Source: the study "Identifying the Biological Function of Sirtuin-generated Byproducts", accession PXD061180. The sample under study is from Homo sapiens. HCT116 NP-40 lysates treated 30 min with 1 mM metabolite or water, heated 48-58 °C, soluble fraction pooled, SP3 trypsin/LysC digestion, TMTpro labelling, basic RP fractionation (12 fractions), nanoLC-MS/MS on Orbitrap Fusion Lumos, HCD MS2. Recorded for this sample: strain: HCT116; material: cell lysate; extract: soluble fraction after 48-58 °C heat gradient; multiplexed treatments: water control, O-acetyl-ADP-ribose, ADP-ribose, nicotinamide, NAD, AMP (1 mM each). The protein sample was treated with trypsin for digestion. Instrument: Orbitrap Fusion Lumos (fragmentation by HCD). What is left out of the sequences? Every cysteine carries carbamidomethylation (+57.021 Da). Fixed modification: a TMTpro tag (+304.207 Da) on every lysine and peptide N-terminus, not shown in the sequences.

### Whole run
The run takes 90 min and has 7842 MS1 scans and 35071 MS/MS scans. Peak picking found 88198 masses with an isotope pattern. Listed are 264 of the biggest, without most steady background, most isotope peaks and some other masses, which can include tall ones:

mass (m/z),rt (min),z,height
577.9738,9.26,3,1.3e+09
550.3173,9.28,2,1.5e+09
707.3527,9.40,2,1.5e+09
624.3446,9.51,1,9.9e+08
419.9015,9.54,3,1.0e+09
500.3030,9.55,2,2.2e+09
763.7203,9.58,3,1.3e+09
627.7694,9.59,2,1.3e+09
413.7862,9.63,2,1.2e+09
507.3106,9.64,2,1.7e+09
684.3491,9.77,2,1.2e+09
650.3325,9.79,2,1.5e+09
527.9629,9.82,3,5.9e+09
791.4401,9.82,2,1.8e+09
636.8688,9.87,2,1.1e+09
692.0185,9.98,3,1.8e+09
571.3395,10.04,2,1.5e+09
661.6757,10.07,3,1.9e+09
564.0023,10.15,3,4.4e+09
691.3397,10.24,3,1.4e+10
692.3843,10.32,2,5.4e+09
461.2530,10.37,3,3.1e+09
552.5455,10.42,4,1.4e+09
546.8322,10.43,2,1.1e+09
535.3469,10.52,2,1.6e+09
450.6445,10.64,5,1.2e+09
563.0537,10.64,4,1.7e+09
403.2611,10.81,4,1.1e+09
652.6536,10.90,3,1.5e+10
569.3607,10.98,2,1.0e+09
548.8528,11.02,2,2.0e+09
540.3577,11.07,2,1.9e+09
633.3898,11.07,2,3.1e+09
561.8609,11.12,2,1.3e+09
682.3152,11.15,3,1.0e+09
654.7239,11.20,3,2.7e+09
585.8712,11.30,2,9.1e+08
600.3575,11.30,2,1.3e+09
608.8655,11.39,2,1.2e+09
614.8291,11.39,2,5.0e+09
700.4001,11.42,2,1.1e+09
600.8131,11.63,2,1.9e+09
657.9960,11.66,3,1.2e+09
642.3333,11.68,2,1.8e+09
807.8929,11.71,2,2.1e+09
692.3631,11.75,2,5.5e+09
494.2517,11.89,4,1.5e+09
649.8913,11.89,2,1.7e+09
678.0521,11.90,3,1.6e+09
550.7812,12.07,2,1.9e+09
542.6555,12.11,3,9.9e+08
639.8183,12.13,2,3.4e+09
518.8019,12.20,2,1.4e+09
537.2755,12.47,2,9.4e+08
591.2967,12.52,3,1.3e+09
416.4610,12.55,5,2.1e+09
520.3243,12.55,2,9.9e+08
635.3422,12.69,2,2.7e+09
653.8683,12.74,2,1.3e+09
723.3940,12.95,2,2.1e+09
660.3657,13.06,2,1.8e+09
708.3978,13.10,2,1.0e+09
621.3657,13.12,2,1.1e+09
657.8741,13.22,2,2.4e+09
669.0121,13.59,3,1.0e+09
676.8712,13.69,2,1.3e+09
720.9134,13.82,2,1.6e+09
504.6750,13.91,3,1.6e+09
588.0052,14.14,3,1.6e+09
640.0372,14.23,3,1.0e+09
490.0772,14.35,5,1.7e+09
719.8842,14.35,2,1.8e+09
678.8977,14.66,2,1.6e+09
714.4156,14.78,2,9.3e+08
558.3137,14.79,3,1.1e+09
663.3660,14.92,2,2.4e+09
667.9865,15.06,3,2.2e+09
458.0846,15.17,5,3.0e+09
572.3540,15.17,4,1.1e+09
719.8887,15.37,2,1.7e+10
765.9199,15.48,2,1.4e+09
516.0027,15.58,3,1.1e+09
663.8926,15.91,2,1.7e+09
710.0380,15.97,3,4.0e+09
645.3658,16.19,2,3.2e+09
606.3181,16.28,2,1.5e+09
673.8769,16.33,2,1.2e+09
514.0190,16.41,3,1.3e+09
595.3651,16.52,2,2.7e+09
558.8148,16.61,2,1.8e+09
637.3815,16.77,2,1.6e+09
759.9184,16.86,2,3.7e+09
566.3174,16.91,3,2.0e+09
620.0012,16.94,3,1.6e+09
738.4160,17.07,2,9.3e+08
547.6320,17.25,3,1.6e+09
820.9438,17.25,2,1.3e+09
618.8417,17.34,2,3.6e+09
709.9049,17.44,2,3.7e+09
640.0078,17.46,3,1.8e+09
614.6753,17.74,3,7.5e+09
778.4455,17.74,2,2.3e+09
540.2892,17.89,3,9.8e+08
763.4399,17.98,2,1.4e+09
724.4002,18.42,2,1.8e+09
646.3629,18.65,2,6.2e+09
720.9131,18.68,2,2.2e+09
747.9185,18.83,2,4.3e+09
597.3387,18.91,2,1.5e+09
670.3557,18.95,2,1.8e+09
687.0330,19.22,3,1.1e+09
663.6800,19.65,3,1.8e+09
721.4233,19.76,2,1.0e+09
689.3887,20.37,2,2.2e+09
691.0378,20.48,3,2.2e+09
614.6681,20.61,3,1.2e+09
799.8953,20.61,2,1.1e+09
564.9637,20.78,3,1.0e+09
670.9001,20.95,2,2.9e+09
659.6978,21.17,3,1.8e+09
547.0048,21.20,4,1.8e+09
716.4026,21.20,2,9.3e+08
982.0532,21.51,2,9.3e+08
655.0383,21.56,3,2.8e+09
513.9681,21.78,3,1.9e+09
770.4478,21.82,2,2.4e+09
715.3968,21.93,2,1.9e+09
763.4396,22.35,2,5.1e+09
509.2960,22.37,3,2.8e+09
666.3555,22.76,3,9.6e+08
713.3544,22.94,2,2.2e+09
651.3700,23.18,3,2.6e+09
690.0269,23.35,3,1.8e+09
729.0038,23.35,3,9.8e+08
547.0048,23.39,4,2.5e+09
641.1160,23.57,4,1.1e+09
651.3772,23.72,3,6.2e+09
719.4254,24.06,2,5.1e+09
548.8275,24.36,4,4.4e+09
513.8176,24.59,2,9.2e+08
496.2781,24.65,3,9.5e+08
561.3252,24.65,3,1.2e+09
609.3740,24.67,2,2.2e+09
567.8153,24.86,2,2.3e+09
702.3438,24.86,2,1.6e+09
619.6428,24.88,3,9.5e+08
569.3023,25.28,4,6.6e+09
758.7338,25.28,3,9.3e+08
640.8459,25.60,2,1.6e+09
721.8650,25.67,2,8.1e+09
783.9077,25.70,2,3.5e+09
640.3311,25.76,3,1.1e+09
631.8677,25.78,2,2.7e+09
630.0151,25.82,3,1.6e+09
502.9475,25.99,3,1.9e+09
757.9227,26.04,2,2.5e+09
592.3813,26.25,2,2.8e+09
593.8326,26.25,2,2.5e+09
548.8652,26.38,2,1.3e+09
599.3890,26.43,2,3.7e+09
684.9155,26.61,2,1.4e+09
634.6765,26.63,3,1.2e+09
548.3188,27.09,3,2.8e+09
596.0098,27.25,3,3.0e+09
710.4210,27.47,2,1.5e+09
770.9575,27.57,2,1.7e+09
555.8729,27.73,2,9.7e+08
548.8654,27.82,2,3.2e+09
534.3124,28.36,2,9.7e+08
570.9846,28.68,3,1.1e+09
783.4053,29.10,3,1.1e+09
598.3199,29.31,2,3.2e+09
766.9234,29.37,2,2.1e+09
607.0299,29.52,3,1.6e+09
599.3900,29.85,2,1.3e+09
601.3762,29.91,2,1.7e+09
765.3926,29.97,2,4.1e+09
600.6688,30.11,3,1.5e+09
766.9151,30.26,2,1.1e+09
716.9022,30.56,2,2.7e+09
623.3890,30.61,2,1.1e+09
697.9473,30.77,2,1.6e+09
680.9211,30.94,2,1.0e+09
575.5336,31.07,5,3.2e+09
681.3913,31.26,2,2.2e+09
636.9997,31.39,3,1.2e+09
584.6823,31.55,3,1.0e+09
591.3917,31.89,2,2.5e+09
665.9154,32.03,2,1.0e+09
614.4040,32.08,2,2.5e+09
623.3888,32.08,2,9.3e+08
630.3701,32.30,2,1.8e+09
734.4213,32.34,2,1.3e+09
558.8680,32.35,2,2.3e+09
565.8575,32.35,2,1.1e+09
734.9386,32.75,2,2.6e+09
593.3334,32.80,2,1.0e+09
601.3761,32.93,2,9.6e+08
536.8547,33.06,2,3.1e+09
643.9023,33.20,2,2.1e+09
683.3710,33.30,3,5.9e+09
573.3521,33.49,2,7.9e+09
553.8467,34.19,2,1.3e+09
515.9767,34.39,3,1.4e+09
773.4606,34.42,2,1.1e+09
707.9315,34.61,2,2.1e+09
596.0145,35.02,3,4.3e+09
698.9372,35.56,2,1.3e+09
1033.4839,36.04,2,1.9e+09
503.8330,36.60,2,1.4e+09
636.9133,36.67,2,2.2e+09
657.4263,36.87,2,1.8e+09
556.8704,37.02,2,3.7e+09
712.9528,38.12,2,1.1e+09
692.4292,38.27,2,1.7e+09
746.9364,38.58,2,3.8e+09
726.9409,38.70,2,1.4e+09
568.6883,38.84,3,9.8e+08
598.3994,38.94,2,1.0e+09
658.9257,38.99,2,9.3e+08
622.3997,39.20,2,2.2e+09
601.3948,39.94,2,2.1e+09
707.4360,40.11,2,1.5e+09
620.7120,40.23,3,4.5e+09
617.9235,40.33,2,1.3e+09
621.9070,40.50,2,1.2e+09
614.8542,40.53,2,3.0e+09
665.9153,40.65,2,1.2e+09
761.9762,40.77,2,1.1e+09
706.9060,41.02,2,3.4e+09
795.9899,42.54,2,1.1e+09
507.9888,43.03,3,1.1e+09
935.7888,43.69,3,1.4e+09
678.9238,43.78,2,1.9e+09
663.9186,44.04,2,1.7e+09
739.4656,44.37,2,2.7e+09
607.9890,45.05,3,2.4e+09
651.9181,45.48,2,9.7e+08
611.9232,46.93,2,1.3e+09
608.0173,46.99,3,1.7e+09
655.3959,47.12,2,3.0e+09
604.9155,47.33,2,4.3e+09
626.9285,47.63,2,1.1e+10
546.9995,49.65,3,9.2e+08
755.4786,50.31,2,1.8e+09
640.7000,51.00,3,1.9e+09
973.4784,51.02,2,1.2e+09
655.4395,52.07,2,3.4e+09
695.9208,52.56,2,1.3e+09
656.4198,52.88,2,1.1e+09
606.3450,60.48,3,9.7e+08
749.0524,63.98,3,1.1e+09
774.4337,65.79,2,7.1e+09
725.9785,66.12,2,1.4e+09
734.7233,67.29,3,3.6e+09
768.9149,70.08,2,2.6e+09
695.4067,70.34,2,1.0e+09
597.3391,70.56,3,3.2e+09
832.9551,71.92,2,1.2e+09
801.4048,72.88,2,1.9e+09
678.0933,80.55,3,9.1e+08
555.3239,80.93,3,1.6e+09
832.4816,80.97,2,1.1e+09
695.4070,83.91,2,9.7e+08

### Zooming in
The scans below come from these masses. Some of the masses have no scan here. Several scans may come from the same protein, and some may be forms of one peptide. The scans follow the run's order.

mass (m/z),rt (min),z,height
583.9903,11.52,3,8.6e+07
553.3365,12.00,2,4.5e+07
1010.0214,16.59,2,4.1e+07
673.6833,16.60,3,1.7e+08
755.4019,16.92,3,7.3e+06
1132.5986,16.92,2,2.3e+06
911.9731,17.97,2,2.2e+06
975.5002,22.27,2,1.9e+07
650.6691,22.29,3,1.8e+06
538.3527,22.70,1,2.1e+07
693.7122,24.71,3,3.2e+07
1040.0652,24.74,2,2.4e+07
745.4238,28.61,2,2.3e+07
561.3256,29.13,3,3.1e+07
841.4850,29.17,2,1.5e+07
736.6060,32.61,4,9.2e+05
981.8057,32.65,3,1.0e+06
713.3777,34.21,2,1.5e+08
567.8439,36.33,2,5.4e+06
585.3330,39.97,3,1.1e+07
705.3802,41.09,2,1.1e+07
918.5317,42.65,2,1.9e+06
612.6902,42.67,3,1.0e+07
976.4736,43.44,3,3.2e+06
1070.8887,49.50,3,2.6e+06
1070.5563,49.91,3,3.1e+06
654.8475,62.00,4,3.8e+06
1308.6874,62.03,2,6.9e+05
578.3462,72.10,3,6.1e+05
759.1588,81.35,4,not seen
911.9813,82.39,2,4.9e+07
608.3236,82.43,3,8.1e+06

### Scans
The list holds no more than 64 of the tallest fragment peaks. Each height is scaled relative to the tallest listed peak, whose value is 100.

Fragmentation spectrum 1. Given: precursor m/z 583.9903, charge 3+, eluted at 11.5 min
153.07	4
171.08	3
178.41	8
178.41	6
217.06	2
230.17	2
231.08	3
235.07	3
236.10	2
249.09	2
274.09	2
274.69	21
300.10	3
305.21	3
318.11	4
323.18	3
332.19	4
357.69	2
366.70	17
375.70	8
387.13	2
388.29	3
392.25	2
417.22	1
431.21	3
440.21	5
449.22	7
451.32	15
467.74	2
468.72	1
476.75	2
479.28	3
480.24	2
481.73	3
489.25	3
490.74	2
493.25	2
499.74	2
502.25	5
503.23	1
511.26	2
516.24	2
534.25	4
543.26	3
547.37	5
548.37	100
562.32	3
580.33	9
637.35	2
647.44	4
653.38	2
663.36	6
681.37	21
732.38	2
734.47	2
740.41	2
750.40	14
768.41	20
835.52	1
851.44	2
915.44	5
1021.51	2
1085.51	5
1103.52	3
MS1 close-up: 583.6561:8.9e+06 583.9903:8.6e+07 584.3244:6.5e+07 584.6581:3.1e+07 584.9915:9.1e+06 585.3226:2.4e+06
Peaks accounted for:
internal SM(ox)-H2O	217.06
internal M(ox)T-H2O	231.08
internal SM(ox)	235.07
internal M(ox)T	249.09
y2^2	274.69
whole tag	305.21
b1	392.25
y1	451.32
b2	479.28
y2	548.37
b3-H2O	562.32
b3	580.33
y3	647.44
a4	653.38
b4-H2O	663.36
b4	681.37
y4	734.47
a5	740.41
b5-H2O	750.40
b5	768.41
y5	835.52
b6-CH4SO	851.44
b6	915.44
b8-H2O	1085.51
b8	1103.52
Ranked matches: {"SSTTSM(ox)TSVPK": "high"}

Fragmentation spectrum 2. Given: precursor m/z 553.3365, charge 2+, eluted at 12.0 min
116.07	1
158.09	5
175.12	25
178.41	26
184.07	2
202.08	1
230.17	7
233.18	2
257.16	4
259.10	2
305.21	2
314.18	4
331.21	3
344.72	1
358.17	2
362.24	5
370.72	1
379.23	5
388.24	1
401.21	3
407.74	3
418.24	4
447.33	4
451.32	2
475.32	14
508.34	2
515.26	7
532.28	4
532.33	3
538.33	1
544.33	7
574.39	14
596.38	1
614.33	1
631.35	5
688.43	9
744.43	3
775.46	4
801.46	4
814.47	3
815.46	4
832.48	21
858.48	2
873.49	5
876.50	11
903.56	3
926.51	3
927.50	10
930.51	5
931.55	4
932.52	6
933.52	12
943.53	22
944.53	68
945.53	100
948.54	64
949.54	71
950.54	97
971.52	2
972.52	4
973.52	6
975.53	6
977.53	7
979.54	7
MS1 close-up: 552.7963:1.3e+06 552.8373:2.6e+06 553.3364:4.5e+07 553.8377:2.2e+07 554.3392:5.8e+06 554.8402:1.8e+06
Peaks accounted for:
y1-NH3	158.09
y1	175.12
y2-NH3	257.16
internal NSG	259.10
whole tag	305.21
y3-NH3	314.18
y3	331.21
internal VNSG	358.17
b1	362.24
y4-NH3	401.21
y4	418.24
a2	447.33
b2	475.32
y5-NH3	515.26
y5	532.28
precursor-H2O^2	544.33
b3	574.39
y6-NH3	614.33
y6	631.35
b4	688.43
y7	744.43
b5	775.46
b6-H2O	814.47
b6-NH3	815.46
b6	832.48
a7	903.56
b7	931.55
Ranked matches: {"GIVNSGVR": "high"}

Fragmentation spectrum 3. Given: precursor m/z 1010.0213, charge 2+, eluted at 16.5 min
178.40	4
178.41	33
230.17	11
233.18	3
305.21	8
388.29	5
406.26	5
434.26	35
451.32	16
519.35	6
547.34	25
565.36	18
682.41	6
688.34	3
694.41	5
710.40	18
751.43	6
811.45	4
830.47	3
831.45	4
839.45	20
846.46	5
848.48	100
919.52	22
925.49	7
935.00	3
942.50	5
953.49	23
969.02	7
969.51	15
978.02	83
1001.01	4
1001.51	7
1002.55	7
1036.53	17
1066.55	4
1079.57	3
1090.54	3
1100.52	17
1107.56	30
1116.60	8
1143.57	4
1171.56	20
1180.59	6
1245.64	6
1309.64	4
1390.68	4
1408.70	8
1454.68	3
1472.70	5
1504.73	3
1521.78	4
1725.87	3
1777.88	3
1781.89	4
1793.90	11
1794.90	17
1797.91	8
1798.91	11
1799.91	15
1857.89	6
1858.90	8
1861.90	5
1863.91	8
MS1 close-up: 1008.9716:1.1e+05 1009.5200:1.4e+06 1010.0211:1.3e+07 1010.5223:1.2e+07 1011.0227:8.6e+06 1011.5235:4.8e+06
Peaks accounted for:
whole tag	305.21
a1	406.26
b1	434.26
y1	451.32
a2	519.35
b2	547.34
y2	565.36
a3	682.41
y3	694.41
b3	710.40
y4	751.43
a4	811.45
y5-H2O	830.47
y5-NH3	831.45
b4	839.45
y5	848.48
y6	919.52
a5	925.49
b5	953.49
precursor-CH4SO^2	978.02
precursor-H2O^2	1001.01
precursor-NH3^2	1001.51
y7-CH4SO	1002.55
b6-CH4SO	1036.53
y7	1066.55
b6	1100.52
b7-CH4SO	1107.56
y8-CH4SO	1116.60
a7	1143.57
b7	1171.56
y8	1180.59
y9-CH4SO	1245.64
y9	1309.64
b10-CH4SO	1390.68
y10-CH4SO	1408.70
b10	1454.68
y10	1472.70
b11-CH4SO	1504.73
y11-CH4SO	1521.78
Ranked matches: {"EIYENM(ox)APGENK": "high"}

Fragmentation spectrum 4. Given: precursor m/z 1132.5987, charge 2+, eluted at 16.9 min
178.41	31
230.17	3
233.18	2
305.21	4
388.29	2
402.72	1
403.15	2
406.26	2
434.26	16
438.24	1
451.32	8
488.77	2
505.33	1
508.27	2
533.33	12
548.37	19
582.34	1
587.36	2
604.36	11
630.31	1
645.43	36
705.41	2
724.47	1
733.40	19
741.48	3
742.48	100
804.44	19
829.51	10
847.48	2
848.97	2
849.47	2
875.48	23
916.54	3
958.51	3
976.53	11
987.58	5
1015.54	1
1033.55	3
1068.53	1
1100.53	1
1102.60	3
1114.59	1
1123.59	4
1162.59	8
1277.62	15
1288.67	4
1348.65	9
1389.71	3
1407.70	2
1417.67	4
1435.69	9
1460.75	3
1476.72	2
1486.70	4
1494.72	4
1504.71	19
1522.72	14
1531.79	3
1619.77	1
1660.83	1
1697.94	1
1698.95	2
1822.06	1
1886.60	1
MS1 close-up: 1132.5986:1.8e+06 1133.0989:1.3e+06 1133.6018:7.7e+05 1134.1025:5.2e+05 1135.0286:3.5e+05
Peaks accounted for:
whole tag	305.21
internal TGED	403.15
a1	406.26
b1	434.26
y1	451.32
a2	505.33
b2	533.33
y2	548.37
b3	604.36
y3	645.43
a4	705.41
y4-H2O	724.47
b4	733.40
y4	742.48
b5	804.44
y5	829.51
a6	847.48
b6	875.48
y6	916.54
b7-H2O	958.51
b7	976.53
y7	987.58
b8-H2O	1015.54
b8	1033.55
y8	1102.60
precursor-H2O^2	1123.59
b9	1162.59
b10	1277.62
y10	1288.67
b11	1348.65
y11	1389.71
a12	1407.70
b12-H2O	1417.67
b12	1435.69
y12	1460.75
a13	1494.72
b13-H2O	1504.71
b13	1522.72
y13	1531.79
b14	1619.77
y14	1660.83
Ranked matches: {"EVAEAATGEDASSPPPK": "high"}

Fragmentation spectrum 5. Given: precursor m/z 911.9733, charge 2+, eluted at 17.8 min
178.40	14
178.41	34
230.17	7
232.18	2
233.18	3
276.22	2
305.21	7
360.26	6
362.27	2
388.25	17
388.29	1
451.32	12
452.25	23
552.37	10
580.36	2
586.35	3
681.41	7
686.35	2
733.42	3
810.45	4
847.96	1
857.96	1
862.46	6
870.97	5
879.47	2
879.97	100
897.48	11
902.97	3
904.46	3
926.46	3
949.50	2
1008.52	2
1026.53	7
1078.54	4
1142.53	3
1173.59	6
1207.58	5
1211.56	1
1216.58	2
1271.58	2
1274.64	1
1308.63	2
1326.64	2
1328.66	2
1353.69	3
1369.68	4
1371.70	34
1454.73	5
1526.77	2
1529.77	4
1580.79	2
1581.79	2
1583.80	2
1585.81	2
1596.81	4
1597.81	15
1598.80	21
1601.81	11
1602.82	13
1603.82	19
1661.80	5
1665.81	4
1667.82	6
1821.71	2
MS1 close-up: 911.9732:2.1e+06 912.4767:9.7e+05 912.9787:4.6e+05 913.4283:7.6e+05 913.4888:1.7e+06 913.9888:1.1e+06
Peaks accounted for:
whole tag	305.21
y1	451.32
b1	452.25
y2	552.37
b3-CH4SO	586.35
y3	681.41
y9^2	686.35
b4-CH4SO	733.42
y4	810.45
b5-CH4SO	862.46
y5-H2O	879.47
precursor-CH4SO^2	879.97
y5	897.48
precursor-H2O^2	902.97
b5	926.46
b6-CH4SO	949.50
y6-H2O	1008.52
y6	1026.53
b7-CH4SO	1078.54
b7	1142.53
y7	1173.59
b8-CH4SO	1207.58
b8	1271.58
y8	1274.64
b9-CH4SO	1308.63
y9-H2O	1353.69
y9	1371.70
Ranked matches: {"M(ox)PTFESEETK": "high"}

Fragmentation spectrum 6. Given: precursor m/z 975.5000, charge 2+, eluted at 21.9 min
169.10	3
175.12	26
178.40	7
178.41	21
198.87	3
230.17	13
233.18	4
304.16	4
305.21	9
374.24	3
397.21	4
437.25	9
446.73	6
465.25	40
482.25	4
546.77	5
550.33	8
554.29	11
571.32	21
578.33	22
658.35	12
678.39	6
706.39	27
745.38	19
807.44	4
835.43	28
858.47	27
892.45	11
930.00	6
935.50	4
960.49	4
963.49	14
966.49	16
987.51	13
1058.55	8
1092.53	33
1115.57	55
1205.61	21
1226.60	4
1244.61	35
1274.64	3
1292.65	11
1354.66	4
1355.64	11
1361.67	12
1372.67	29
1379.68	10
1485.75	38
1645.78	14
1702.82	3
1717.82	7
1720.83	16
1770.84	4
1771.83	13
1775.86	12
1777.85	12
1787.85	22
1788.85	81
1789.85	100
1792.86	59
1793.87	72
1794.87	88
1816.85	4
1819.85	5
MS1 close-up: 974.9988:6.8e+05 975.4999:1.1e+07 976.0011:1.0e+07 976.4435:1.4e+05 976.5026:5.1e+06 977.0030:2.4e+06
Peaks accounted for:
internal PA	169.10
y1	175.12
y2	304.16
whole tag	305.21
internal PAVE	397.21
a1	437.25
b1	465.25
a2	550.33
y5-NH3	554.29
y5	571.32
b2	578.33
y6	658.35
a3	678.39
b3	706.39
y7	745.38
a4	807.44
b4	835.43
y8	858.47
b5	892.45
a6	935.50
b6	963.49
precursor-H2O^2	966.49
y9	987.51
y10	1058.55
b7	1092.53
y11	1115.57
b8	1205.61
y12-H2O	1226.60
y12	1244.61
b9-H2O	1274.64
b9	1292.65
y13-H2O	1354.66
y13-NH3	1355.64
b10-H2O	1361.67
y13	1372.67
b10	1379.68
y14	1485.75
Ranked matches: {"CLQEGAEISSPAVER": "high"}

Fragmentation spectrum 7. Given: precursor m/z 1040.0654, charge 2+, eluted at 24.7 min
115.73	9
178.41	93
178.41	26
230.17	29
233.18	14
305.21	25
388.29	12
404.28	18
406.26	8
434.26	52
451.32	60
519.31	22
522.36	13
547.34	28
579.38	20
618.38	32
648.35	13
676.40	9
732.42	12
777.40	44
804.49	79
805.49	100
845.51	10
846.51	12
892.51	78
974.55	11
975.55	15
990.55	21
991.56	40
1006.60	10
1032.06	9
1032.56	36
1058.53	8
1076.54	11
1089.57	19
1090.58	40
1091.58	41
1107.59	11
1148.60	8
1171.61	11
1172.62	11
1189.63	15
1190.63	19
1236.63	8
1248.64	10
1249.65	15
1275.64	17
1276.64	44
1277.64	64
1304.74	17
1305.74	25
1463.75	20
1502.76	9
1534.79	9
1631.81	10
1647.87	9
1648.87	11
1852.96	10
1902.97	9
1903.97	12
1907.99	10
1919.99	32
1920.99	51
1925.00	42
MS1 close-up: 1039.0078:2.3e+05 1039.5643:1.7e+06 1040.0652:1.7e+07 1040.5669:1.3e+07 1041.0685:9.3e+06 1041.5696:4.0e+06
Peaks accounted for:
whole tag	305.21
a1	406.26
b1	434.26
y1	451.32
b2	547.34
y2	579.38
b3	618.38
b5	732.42
y4	804.49
b6	845.51
b7	974.55
y6	990.55
b8	1089.57
b10	1275.64
Ranked matches: {"ELAGGLEDGEPQQK": "high"}

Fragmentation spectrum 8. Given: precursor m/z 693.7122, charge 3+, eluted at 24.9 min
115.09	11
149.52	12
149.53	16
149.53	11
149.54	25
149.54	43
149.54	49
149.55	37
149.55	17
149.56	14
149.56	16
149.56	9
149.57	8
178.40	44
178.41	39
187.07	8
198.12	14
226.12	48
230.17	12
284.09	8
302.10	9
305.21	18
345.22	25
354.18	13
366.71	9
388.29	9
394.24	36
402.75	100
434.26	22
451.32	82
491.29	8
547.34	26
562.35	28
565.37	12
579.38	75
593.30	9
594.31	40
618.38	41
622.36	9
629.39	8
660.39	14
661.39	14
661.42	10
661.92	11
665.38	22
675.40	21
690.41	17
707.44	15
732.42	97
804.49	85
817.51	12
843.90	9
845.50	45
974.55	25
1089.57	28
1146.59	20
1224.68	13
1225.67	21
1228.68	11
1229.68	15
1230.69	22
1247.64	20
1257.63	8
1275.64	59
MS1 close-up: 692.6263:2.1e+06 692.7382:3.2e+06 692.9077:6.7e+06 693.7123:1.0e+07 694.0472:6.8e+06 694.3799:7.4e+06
Same neutral mass as scan 7, in a different charge state and at about the same time. The peaks in common include scan 7's b5, b6, b7, b8, b10, y1, y2 and y4.
Peaks accounted for:
internal GE	187.07
internal PQ-CO	198.12
internal PQ	226.12
internal EDG-H2O	284.09
internal EDG	302.10
whole tag	305.21
internal PQQ	354.18
y4-NH3^2	394.24
y4^2	402.75
b1	434.26
y1	451.32
b2	547.34
y2-NH3	562.35
y2	579.38
b3	618.38
b4	675.40
y3-NH3	690.41
y3	707.44
b5	732.42
y4	804.49
a6	817.51
b6	845.50
b7	974.55
b8	1089.57
b9	1146.59
a10	1247.64
b10-H2O	1257.63
b10	1275.64
Ranked matches: {"ELAGGLEDGEPQQK": "high"}

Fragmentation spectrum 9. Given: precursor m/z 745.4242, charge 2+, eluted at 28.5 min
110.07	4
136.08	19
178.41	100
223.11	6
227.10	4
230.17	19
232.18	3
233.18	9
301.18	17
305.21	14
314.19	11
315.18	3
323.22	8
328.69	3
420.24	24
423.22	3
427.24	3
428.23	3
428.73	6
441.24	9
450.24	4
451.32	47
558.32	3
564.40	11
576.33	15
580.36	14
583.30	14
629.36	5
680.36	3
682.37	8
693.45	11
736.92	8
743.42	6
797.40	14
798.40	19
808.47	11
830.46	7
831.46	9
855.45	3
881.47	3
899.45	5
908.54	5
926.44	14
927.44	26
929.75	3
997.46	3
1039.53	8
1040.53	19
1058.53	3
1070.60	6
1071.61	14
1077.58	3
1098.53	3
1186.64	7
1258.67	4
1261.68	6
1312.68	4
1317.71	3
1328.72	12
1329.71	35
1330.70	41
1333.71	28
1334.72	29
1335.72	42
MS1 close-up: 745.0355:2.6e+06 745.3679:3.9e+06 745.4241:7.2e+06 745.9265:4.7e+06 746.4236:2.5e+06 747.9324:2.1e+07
Peaks accounted for:
Y immonium	136.08
whole tag	305.21
b1	420.24
y1	451.32
y2	564.40
b2	583.30
b3	682.37
y3	693.45
b4	797.40
y4	808.47
b5	926.44
b6	1039.53
y6	1070.60
Ranked matches: {"DYVDEIK": "high"}

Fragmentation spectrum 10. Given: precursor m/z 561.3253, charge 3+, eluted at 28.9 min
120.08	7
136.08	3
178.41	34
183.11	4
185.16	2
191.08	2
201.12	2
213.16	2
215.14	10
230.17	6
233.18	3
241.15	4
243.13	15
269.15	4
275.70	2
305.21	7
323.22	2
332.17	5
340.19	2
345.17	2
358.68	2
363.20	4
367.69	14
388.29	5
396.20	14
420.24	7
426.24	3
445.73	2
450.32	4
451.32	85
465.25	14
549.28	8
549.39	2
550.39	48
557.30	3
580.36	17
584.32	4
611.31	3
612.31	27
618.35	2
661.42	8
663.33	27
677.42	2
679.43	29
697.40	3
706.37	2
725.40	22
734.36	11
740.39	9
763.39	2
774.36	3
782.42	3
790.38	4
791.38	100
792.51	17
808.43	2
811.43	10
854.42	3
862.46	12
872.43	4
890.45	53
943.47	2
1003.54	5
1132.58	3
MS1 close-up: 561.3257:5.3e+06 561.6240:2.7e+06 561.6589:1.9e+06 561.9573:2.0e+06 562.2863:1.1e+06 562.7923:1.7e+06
Peaks accounted for:
internal VL-CO	185.16
internal VL	213.16
internal LE-CO	215.14
internal LE	243.13
y2^2	275.70
whole tag	305.21
b1	420.24
y1	451.32
b2	549.28
y2	550.39
y3-H2O	661.42
b3	663.33
y3	679.43
a4	706.37
b4	734.36
a5	763.39
b5-NH3	774.36
b5	791.38
y4	792.51
a6	862.46
b6	890.45
b7	1003.54
b8	1132.58
Ranked matches: {"DENAGVLEVK": "high"}

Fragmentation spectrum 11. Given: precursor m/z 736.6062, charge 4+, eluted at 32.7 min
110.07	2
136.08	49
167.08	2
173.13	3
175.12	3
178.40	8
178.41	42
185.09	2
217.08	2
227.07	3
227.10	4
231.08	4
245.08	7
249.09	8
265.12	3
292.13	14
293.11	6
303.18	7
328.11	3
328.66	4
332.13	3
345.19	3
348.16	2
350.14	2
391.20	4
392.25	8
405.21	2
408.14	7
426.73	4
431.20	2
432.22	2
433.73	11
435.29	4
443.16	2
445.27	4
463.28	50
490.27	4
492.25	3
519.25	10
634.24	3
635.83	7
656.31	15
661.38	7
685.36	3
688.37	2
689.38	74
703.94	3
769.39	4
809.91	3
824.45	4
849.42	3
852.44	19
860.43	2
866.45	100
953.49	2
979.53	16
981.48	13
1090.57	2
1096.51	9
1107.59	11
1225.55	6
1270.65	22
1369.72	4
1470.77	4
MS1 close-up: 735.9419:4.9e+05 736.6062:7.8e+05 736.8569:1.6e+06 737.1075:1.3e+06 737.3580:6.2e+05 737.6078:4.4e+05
Peaks accounted for:
H immonium	110.07
Y immonium	136.08
y1	175.12
internal SE	217.08
internal ED-H2O	227.07
internal PE	227.10
internal TM(ox)-H2O	231.08
internal ED	245.08
internal TM(ox)	249.09
internal EY-CO	265.12
internal YQ	292.13
internal EY	293.11
y2	303.18
y5^2	328.66
internal TM(ox)T-H2O	332.13
internal M(ox)TV	348.16
internal TM(ox)T	350.14
internal VYQ	391.20
b1	392.25
internal YQI	405.21
internal YED	408.14
y3	432.22
y7^2	433.73
a2	435.29
b2-H2O	445.27
b2	463.28
y8^2	490.27
internal TVYQ	492.25
y4	519.25
internal PEYED	634.24
y10^2	635.83
y5	656.31
a4	661.38
y11^2	685.36
b4	689.38
y6	769.39
a5	824.45
y7-NH3	849.42
b5	852.44
y7	866.45
a6	953.49
y8	979.53
b6	981.48
y9-NH3	1090.57
b7	1096.51
y9	1107.59
b8	1225.55
y10	1270.65
y11	1369.72
y12	1470.77
Ranked matches: {"SAPEYEDETM(ox)TVYQIPIHSEQR": "high"}

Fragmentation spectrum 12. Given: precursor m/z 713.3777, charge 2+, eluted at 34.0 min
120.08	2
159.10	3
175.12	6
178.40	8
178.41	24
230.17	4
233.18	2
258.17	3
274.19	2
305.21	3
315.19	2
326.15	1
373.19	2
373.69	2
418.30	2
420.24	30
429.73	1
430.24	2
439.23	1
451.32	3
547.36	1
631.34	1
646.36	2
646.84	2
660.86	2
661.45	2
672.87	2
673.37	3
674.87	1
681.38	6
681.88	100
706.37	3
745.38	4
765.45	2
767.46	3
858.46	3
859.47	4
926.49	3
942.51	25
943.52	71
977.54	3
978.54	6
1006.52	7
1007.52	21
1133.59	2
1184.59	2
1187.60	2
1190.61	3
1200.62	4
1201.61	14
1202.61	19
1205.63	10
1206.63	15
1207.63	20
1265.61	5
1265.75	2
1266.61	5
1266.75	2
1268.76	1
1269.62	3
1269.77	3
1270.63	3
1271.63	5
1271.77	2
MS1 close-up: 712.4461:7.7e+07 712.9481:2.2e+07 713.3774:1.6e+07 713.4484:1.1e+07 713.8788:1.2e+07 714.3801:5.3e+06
Peaks accounted for:
F immonium	120.08
y1	175.12
y2	274.19
whole tag	305.21
b1	420.24
b3	631.34
y5	681.38
b4	745.38
b5	858.46
y8-CH4SO	942.51
y8	1006.52
Ranked matches: {"DPNNLFM(ox)VR": "fairly high"}

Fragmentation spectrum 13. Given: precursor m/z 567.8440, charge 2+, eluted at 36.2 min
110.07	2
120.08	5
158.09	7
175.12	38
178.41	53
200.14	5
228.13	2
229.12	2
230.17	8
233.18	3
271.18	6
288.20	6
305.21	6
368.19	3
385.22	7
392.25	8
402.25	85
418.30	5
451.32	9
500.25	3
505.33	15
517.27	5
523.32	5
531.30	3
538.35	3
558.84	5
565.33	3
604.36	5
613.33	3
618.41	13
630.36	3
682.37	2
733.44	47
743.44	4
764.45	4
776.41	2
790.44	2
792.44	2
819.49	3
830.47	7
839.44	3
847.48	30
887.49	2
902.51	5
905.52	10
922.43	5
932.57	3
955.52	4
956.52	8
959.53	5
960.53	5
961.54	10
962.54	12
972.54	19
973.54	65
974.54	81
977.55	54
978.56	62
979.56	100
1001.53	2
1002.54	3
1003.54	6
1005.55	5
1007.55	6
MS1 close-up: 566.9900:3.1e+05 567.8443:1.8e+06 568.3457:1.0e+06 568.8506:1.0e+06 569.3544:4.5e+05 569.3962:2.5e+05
Peaks accounted for:
y1-NH3	158.09
y1	175.12
y2-NH3	271.18
y2	288.20
whole tag	305.21
y3-NH3	385.22
b1	392.25
y3	402.25
y4-NH3	500.25
b2	505.33
y4	517.27
precursor-H2O^2	558.84
y5-NH3	613.33
b3	618.41
y5	630.36
b4	733.44
y6	743.44
a5	819.49
b5	847.48
Ranked matches: {"SLLDNLR": "high"}

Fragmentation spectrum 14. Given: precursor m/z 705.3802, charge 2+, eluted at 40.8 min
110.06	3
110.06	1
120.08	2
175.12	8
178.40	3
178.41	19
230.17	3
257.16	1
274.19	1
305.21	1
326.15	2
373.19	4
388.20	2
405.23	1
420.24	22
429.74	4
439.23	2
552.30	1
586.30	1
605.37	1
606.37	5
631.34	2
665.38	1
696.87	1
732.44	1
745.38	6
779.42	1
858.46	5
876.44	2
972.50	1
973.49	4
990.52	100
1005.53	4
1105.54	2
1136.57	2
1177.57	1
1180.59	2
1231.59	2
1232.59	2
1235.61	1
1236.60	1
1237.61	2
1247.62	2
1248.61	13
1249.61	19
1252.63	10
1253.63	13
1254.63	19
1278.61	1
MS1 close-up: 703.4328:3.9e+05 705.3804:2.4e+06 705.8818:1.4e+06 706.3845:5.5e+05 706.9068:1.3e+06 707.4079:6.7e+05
Compared with scan 12, the neutral mass is about 16.00 Da lighter. Shared peaks include scan 12's b1, b3, b4, b5, y1 and y2. Shifted by that mass: that scan's y5 to 665.38, y8 to 990.52.
Peaks accounted for:
F immonium	120.08
y1	175.12
y2-NH3	257.16
y2	274.19
whole tag	305.21
internal PNN	326.15
y3-NH3	388.20
y3	405.23
b1	420.24
internal PNNL	439.23
y4	552.30
internal PNNLF	586.30
b3	631.34
y5	665.38
precursor-NH3^2	696.87
b4	745.38
y6	779.42
b5	858.46
y7-NH3	876.44
y8-NH3	973.49
y8	990.52
b6	1005.53
b7	1136.57
Ranked matches: {"DPNNLFMVR": "high"}

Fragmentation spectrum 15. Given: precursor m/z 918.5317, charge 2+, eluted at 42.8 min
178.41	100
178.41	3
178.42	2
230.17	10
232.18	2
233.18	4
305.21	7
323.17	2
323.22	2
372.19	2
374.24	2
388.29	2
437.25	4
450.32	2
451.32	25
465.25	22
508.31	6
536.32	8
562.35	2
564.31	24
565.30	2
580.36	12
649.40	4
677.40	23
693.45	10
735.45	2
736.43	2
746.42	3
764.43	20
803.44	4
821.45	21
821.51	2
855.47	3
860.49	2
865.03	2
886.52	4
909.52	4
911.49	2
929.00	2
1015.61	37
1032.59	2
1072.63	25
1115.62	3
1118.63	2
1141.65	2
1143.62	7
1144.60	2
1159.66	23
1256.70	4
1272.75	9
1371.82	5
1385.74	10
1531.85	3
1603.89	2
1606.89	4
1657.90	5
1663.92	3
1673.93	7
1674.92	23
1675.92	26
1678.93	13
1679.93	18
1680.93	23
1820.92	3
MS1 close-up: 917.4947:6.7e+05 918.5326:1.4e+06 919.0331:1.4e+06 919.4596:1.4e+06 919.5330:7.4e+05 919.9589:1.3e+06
Peaks accounted for:
whole tag	305.21
internal PPQ	323.17
a1	437.25
y1	451.32
b1	465.25
y6^2	508.31
a2	536.32
y2-H2O	562.35
b2	564.31
internal PPQLE	565.30
y2	580.36
a3	649.40
b3	677.40
y3	693.45
a4	736.43
b4-H2O	746.42
b4	764.43
b5-H2O	803.44
b5	821.45
y4	821.51
precursor-H2O^2	909.52
y6	1015.61
y7	1072.63
a8	1115.62
y8-H2O	1141.65
b8	1143.62
y8	1159.66
b9	1256.70
y9	1272.75
y10	1371.82
b10	1385.74
Ranked matches: {"CVLSGPPQLEK": "high"}

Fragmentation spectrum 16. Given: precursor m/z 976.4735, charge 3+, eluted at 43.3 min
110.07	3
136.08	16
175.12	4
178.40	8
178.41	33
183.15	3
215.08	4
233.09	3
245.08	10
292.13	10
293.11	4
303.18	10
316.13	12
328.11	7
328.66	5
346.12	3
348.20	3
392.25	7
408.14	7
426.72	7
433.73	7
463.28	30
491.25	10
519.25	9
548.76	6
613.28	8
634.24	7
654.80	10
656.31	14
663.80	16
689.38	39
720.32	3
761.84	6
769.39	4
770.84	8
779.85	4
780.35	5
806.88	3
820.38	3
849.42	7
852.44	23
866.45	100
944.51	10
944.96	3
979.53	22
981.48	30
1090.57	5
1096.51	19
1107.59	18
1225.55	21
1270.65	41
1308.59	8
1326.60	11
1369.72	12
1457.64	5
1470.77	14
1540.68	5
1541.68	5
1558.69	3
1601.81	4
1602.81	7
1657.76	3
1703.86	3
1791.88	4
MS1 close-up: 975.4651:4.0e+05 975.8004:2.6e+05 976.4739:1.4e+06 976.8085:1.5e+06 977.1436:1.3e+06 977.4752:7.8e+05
Relative to scan 11, this peptide measures about 16.00 Da lighter. The peaks in common include scan 11's y6, y7, y7^2, y8, y9, y10, y11 and y12.
Peaks accounted for:
H immonium	110.07
Y immonium	136.08
y1	175.12
internal TM-H2O	215.08
internal TM	233.09
internal ED	245.08
internal YQ	292.13
internal EY	293.11
y2	303.18
internal DET-H2O	328.11
y5^2	328.66
internal DET	346.12
internal PIH	348.20
b1	392.25
internal YED	408.14
y7^2	433.73
b2	463.28
y4	519.25
internal PEYED	634.24
y5	656.31
b4	689.38
y6	769.39
y7-NH3	849.42
b5	852.44
y7	866.45
y8	979.53
b6	981.48
y9-NH3	1090.57
b7	1096.51
y9	1107.59
b8	1225.55
y10	1270.65
b9-H2O	1308.59
b9	1326.60
y11	1369.72
b10	1457.64
y12	1470.77
b11-H2O	1540.68
b11-H2O isotope	1541.68
b11	1558.69
y13	1601.81
y13 isotope	1602.81
b12	1657.76
Ranked matches: {"SAPEYEDETMTVYQIPIHSEQR": "high"}

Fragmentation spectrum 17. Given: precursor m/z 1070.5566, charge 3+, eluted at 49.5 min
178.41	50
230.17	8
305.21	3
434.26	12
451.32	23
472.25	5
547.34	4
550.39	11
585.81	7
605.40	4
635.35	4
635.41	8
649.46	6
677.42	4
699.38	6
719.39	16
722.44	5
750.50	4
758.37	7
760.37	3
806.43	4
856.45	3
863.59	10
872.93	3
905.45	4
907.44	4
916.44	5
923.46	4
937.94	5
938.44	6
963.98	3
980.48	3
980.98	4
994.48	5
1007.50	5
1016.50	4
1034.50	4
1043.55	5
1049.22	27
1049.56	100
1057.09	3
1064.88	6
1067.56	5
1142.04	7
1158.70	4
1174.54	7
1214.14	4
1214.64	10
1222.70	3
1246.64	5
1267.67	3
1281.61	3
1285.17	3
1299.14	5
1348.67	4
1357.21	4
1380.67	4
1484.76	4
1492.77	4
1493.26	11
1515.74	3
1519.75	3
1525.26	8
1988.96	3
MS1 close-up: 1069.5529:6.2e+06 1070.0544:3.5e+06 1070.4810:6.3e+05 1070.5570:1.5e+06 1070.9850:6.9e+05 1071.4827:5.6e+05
Peaks accounted for:
whole tag	305.21
b1	434.26
y1	451.32
b2	547.34
y2	550.39
y3	649.46
b4	719.39
y4	750.50
b12^2	760.37
y5	863.59
b6	905.45
b15^2	937.94
b15^2 isotope	938.44
b16^2	994.48
b7	1034.50
precursor-CH4SO^3	1049.22
precursor-CH4SO^3 isotope	1049.56
precursor-NH3^3	1064.88
y8-CH4SO	1158.70
y8	1222.70
Ranked matches: {"EIGDGEEGSGQRPEEIPM(ox)DLTVVK": "high"}
Another precursor seems to contribute: DRWPEVSPEDTQSLSLSEESPSK, charge 3, m/z 1071.21; its peaks: y3 635.41, y4 722.44, y7 1067.56, y9 1267.67, b10 1515.74

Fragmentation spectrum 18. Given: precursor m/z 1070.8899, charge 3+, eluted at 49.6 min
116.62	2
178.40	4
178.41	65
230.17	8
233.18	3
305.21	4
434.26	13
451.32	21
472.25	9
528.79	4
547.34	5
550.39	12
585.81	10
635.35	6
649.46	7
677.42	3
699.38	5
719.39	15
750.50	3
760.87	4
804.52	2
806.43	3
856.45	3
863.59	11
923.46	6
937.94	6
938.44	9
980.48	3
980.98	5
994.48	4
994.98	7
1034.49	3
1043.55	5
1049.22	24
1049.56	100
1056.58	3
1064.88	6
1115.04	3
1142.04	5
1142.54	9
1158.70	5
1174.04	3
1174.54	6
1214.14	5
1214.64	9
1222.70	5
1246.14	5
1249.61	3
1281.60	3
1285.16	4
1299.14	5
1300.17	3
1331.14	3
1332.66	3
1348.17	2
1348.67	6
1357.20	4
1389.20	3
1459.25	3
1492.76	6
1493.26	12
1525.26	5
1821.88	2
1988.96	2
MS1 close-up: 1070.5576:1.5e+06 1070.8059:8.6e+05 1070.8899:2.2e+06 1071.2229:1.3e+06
Peaks accounted for:
whole tag	305.21
b1	434.26
y1	451.32
b2	547.34
y2	550.39
y3	649.46
b4	719.39
y4	750.50
y5	863.59
b15^2	937.94
b15^2 isotope	938.44
b16^2	994.48
b16^2 isotope	994.98
b7	1034.49
precursor-CH4SO^3	1049.22
precursor-CH4SO^3 isotope	1049.56
precursor-NH3^3	1064.88
y8-CH4SO	1158.70
b19^2	1174.04
b19^2 isotope	1174.54
y20-CH4SO^2	1214.14
y20-CH4SO^2 isotope	1214.64
y8	1222.70
y20^2	1246.14
Ranked matches: {"EIGDGEEGSGQRPEEIPM(ox)DLTVVK at M+1": "fairly high"}

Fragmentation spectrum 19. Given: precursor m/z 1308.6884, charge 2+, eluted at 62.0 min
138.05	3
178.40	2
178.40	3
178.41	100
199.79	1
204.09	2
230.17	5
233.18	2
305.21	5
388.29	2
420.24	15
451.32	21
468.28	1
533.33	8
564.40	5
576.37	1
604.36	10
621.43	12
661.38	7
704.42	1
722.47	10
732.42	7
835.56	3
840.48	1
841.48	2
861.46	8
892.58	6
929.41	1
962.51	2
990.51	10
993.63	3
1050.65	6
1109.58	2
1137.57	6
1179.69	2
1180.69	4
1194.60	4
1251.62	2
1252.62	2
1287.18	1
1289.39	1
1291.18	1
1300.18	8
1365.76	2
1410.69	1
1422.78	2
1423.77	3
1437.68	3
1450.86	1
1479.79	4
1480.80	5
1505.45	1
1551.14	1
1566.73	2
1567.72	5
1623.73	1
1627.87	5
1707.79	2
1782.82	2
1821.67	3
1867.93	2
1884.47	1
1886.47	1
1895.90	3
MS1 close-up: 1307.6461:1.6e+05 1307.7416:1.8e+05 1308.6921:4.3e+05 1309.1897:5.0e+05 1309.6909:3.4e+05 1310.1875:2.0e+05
Peaks accounted for:
whole tag	305.21
b1	420.24
y1	451.32
b2	533.33
y2	564.40
a3	576.37
b3	604.36
y3	621.43
b4	661.38
a5	704.42
y4	722.47
b5	732.42
y5	835.56
b6	861.46
y6	892.58
a7	962.51
b7	990.51
y7	993.63
y8	1050.65
a8	1109.58
b8	1137.57
y9	1179.69
b9	1194.60
b10	1251.62
b10 isotope	1252.62
precursor-NH3^2	1300.18
y11	1365.76
y12	1422.78
y12 isotope	1423.77
b12	1437.68
y13	1479.79
y13 isotope	1480.80
b13	1566.73
y16-NH3	1867.93
Ranked matches: {"DLAGAEEFGGGEEGTGLTGIK": "high"}

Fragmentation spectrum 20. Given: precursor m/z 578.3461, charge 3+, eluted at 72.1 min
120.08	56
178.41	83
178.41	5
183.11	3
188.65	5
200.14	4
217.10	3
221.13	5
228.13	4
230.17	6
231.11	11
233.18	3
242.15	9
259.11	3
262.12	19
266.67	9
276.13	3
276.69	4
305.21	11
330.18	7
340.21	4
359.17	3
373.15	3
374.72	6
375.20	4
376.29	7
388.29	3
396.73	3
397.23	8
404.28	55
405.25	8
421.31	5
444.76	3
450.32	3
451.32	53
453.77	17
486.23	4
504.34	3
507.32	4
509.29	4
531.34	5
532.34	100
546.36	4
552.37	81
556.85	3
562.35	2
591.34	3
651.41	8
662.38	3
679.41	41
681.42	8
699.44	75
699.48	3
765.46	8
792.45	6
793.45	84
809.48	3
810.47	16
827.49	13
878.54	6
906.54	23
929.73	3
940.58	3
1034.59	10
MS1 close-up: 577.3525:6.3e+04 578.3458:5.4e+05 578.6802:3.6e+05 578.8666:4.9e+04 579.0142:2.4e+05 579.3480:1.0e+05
Peaks accounted for:
F immonium	120.08
internal NL-CO	200.14
internal NL	228.13
internal LQ	242.15
internal FN	262.12
internal QF	276.13
y2^2	276.69
whole tag	305.21
internal FNL	375.20
a1	376.29
b1	404.28
y4-H2O^2	405.25
y1	451.32
a2	504.34
b2	532.34
y2	552.37
a3	651.41
b3-NH3	662.38
b3	679.41
y3-H2O	681.42
y3	699.44
a4	765.46
b4	793.45
y4-H2O	809.48
y4-NH3	810.47
y4	827.49
a5	878.54
b5	906.54
y5	940.58
b6	1034.59
Ranked matches: {"VQFNLQFTK": "high"}

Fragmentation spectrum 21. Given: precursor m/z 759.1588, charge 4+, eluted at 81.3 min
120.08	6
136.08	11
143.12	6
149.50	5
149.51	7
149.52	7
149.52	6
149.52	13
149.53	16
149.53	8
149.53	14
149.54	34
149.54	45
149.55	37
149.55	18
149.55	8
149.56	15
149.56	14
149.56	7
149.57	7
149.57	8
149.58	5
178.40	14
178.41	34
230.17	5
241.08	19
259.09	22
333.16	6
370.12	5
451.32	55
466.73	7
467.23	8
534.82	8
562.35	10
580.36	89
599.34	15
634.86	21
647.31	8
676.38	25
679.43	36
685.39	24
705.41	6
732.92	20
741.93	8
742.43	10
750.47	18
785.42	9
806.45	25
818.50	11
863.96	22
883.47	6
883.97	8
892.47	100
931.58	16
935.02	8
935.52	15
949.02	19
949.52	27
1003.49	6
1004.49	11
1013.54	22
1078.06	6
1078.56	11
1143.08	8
Peaks accounted for:
internal EE-H2O	241.08
internal EE	259.09
y1	451.32
b7^2	534.82
y2-H2O	562.35
y2	580.36
b8^2	599.34
b9^2	634.86
b10-H2O^2	676.38
y3	679.43
b10^2	685.39
b4	705.41
b11-H2O^2	732.92
b11^2	741.93
b11^2 isotope	742.43
y4	750.47
b12^2	806.45
b5	818.50
b13^2	863.96
b14^2	892.47
b6	931.58
b15^2	949.02
b15^2 isotope	949.52
b16^2	1013.54
b17^2	1078.06
b17^2 isotope	1078.56
Ranked matches: {"DATLLIHEATLEDGLEEEAVEK": "high"}

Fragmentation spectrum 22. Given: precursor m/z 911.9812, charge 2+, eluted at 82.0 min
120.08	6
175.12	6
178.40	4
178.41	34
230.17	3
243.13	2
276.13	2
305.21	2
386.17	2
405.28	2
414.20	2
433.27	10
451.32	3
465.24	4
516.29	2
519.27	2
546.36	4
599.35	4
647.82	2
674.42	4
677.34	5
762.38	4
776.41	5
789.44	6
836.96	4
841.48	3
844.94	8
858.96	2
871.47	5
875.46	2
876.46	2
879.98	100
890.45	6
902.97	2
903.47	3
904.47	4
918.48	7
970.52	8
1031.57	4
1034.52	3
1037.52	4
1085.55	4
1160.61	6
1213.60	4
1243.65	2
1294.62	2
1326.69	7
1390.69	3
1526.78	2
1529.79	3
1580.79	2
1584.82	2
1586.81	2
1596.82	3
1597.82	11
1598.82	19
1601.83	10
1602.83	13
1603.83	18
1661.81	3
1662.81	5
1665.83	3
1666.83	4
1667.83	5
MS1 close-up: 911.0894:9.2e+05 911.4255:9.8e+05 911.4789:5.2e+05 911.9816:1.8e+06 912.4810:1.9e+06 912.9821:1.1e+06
Peaks accounted for:
y1	175.12
whole tag	305.21
a1	405.28
b1	433.27
b2	546.36
y5-CH4SO	599.35
b3	674.42
b4	789.44
y7-CH4SO	841.48
precursor-CH4SO^2	879.98
precursor-H2O^2	902.97
precursor-NH3^2	903.47
b5	918.48
y8-CH4SO	970.52
b6	1031.57
y8	1034.52
y9-CH4SO	1085.55
b7	1160.61
y10-CH4SO	1213.60
b8-CH4SO	1243.65
y11-CH4SO	1326.69
y11	1390.69
Ranked matches: {"QLQDELEM(ox)LVER": "fairly high"}

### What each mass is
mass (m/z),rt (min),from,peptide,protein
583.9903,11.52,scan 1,SSTTSM(ox)TSVPK,PSMD2
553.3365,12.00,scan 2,GIVNSGVR,PSMD2
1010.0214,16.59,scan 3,EIYENM(ox)APGENK,PSMD2
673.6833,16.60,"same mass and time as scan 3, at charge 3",EIYENM(ox)APGENK,PSMD2
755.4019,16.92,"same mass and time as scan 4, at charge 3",EVAEAATGEDASSPPPK,VAT1
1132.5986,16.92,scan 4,EVAEAATGEDASSPPPK,VAT1
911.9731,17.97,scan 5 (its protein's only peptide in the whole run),M(ox)PTFESEETK,STRN3 (rests on one peptide)
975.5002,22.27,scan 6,CLQEGAEISSPAVER,ELAC2
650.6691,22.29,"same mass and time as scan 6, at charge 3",CLQEGAEISSPAVER,ELAC2
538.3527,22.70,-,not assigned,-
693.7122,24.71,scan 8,ELAGGLEDGEPQQK,ELAC2
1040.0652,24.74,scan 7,ELAGGLEDGEPQQK,ELAC2
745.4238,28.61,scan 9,DYVDEIK,VAT1
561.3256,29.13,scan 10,DENAGVLEVK,ZNHIT6
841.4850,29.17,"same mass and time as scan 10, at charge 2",DENAGVLEVK,ZNHIT6
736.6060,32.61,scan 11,SAPEYEDETM(ox)TVYQIPIHSEQR,ELAC2
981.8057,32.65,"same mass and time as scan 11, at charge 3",SAPEYEDETM(ox)TVYQIPIHSEQR,ELAC2
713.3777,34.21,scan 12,DPNNLFM(ox)VR,PSMD2
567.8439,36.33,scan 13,SLLDNLR,ZNHIT6
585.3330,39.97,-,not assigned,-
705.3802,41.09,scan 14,DPNNLFMVR,PSMD2
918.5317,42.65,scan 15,CVLSGPPQLEK,ELAC2
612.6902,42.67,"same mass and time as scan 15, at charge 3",CVLSGPPQLEK,ELAC2
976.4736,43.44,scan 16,SAPEYEDETMTVYQIPIHSEQR,ELAC2
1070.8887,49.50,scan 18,EIGDGEEGSGQRPEEIPM(ox)DLTVVK at M+1,ZNHIT6
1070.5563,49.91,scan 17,EIGDGEEGSGQRPEEIPM(ox)DLTVVK,ZNHIT6
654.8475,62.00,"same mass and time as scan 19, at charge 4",DLAGAEEFGGGEEGTGLTGIK,ZNHIT6
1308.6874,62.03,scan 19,DLAGAEEFGGGEEGTGLTGIK,ZNHIT6
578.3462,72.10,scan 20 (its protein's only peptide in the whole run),VQFNLQFTK,SASS6 (rests on one peptide)
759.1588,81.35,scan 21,DATLLIHEATLEDGLEEEAVEK,ELAC2
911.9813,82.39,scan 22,QLQDELEM(ox)LVER,PSMD2
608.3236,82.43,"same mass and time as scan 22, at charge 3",QLQDELEM(ox)LVER,PSMD2

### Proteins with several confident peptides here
- Scans 1, 2, 3, 12, 14 and 22: 5 peptides of 26S proteasome non-ATPase regulatory subunit 2 (PSMD2, Q13200). These scans cover residues 51-62, 84-94, 108-119, 449-456 and 755-763 of its 908 residues.
- Scans 4 and 9: 2 peptides of Synaptic vesicle membrane protein VAT-1 homolog (VAT1, Q99536). These scans cover residues 6-22 and 244-250 of its 393 residues.
- Scans 6, 7, 8, 11, 15, 16 and 21: 5 peptides of Zinc phosphodiesterase ELAC protein 2 (ELAC2, Q9BQ52). These scans cover residues 136-146, 169-190, 609-623, 679-700 and 798-811 of its 826 residues.
- Scans 10, 13, 17, 18 and 19: 4 peptides of Box C/D snoRNA protein 1 (ZNHIT6, Q9NWK9). These scans cover residues 35-79, 109-118 and 425-431 of its 470 residues.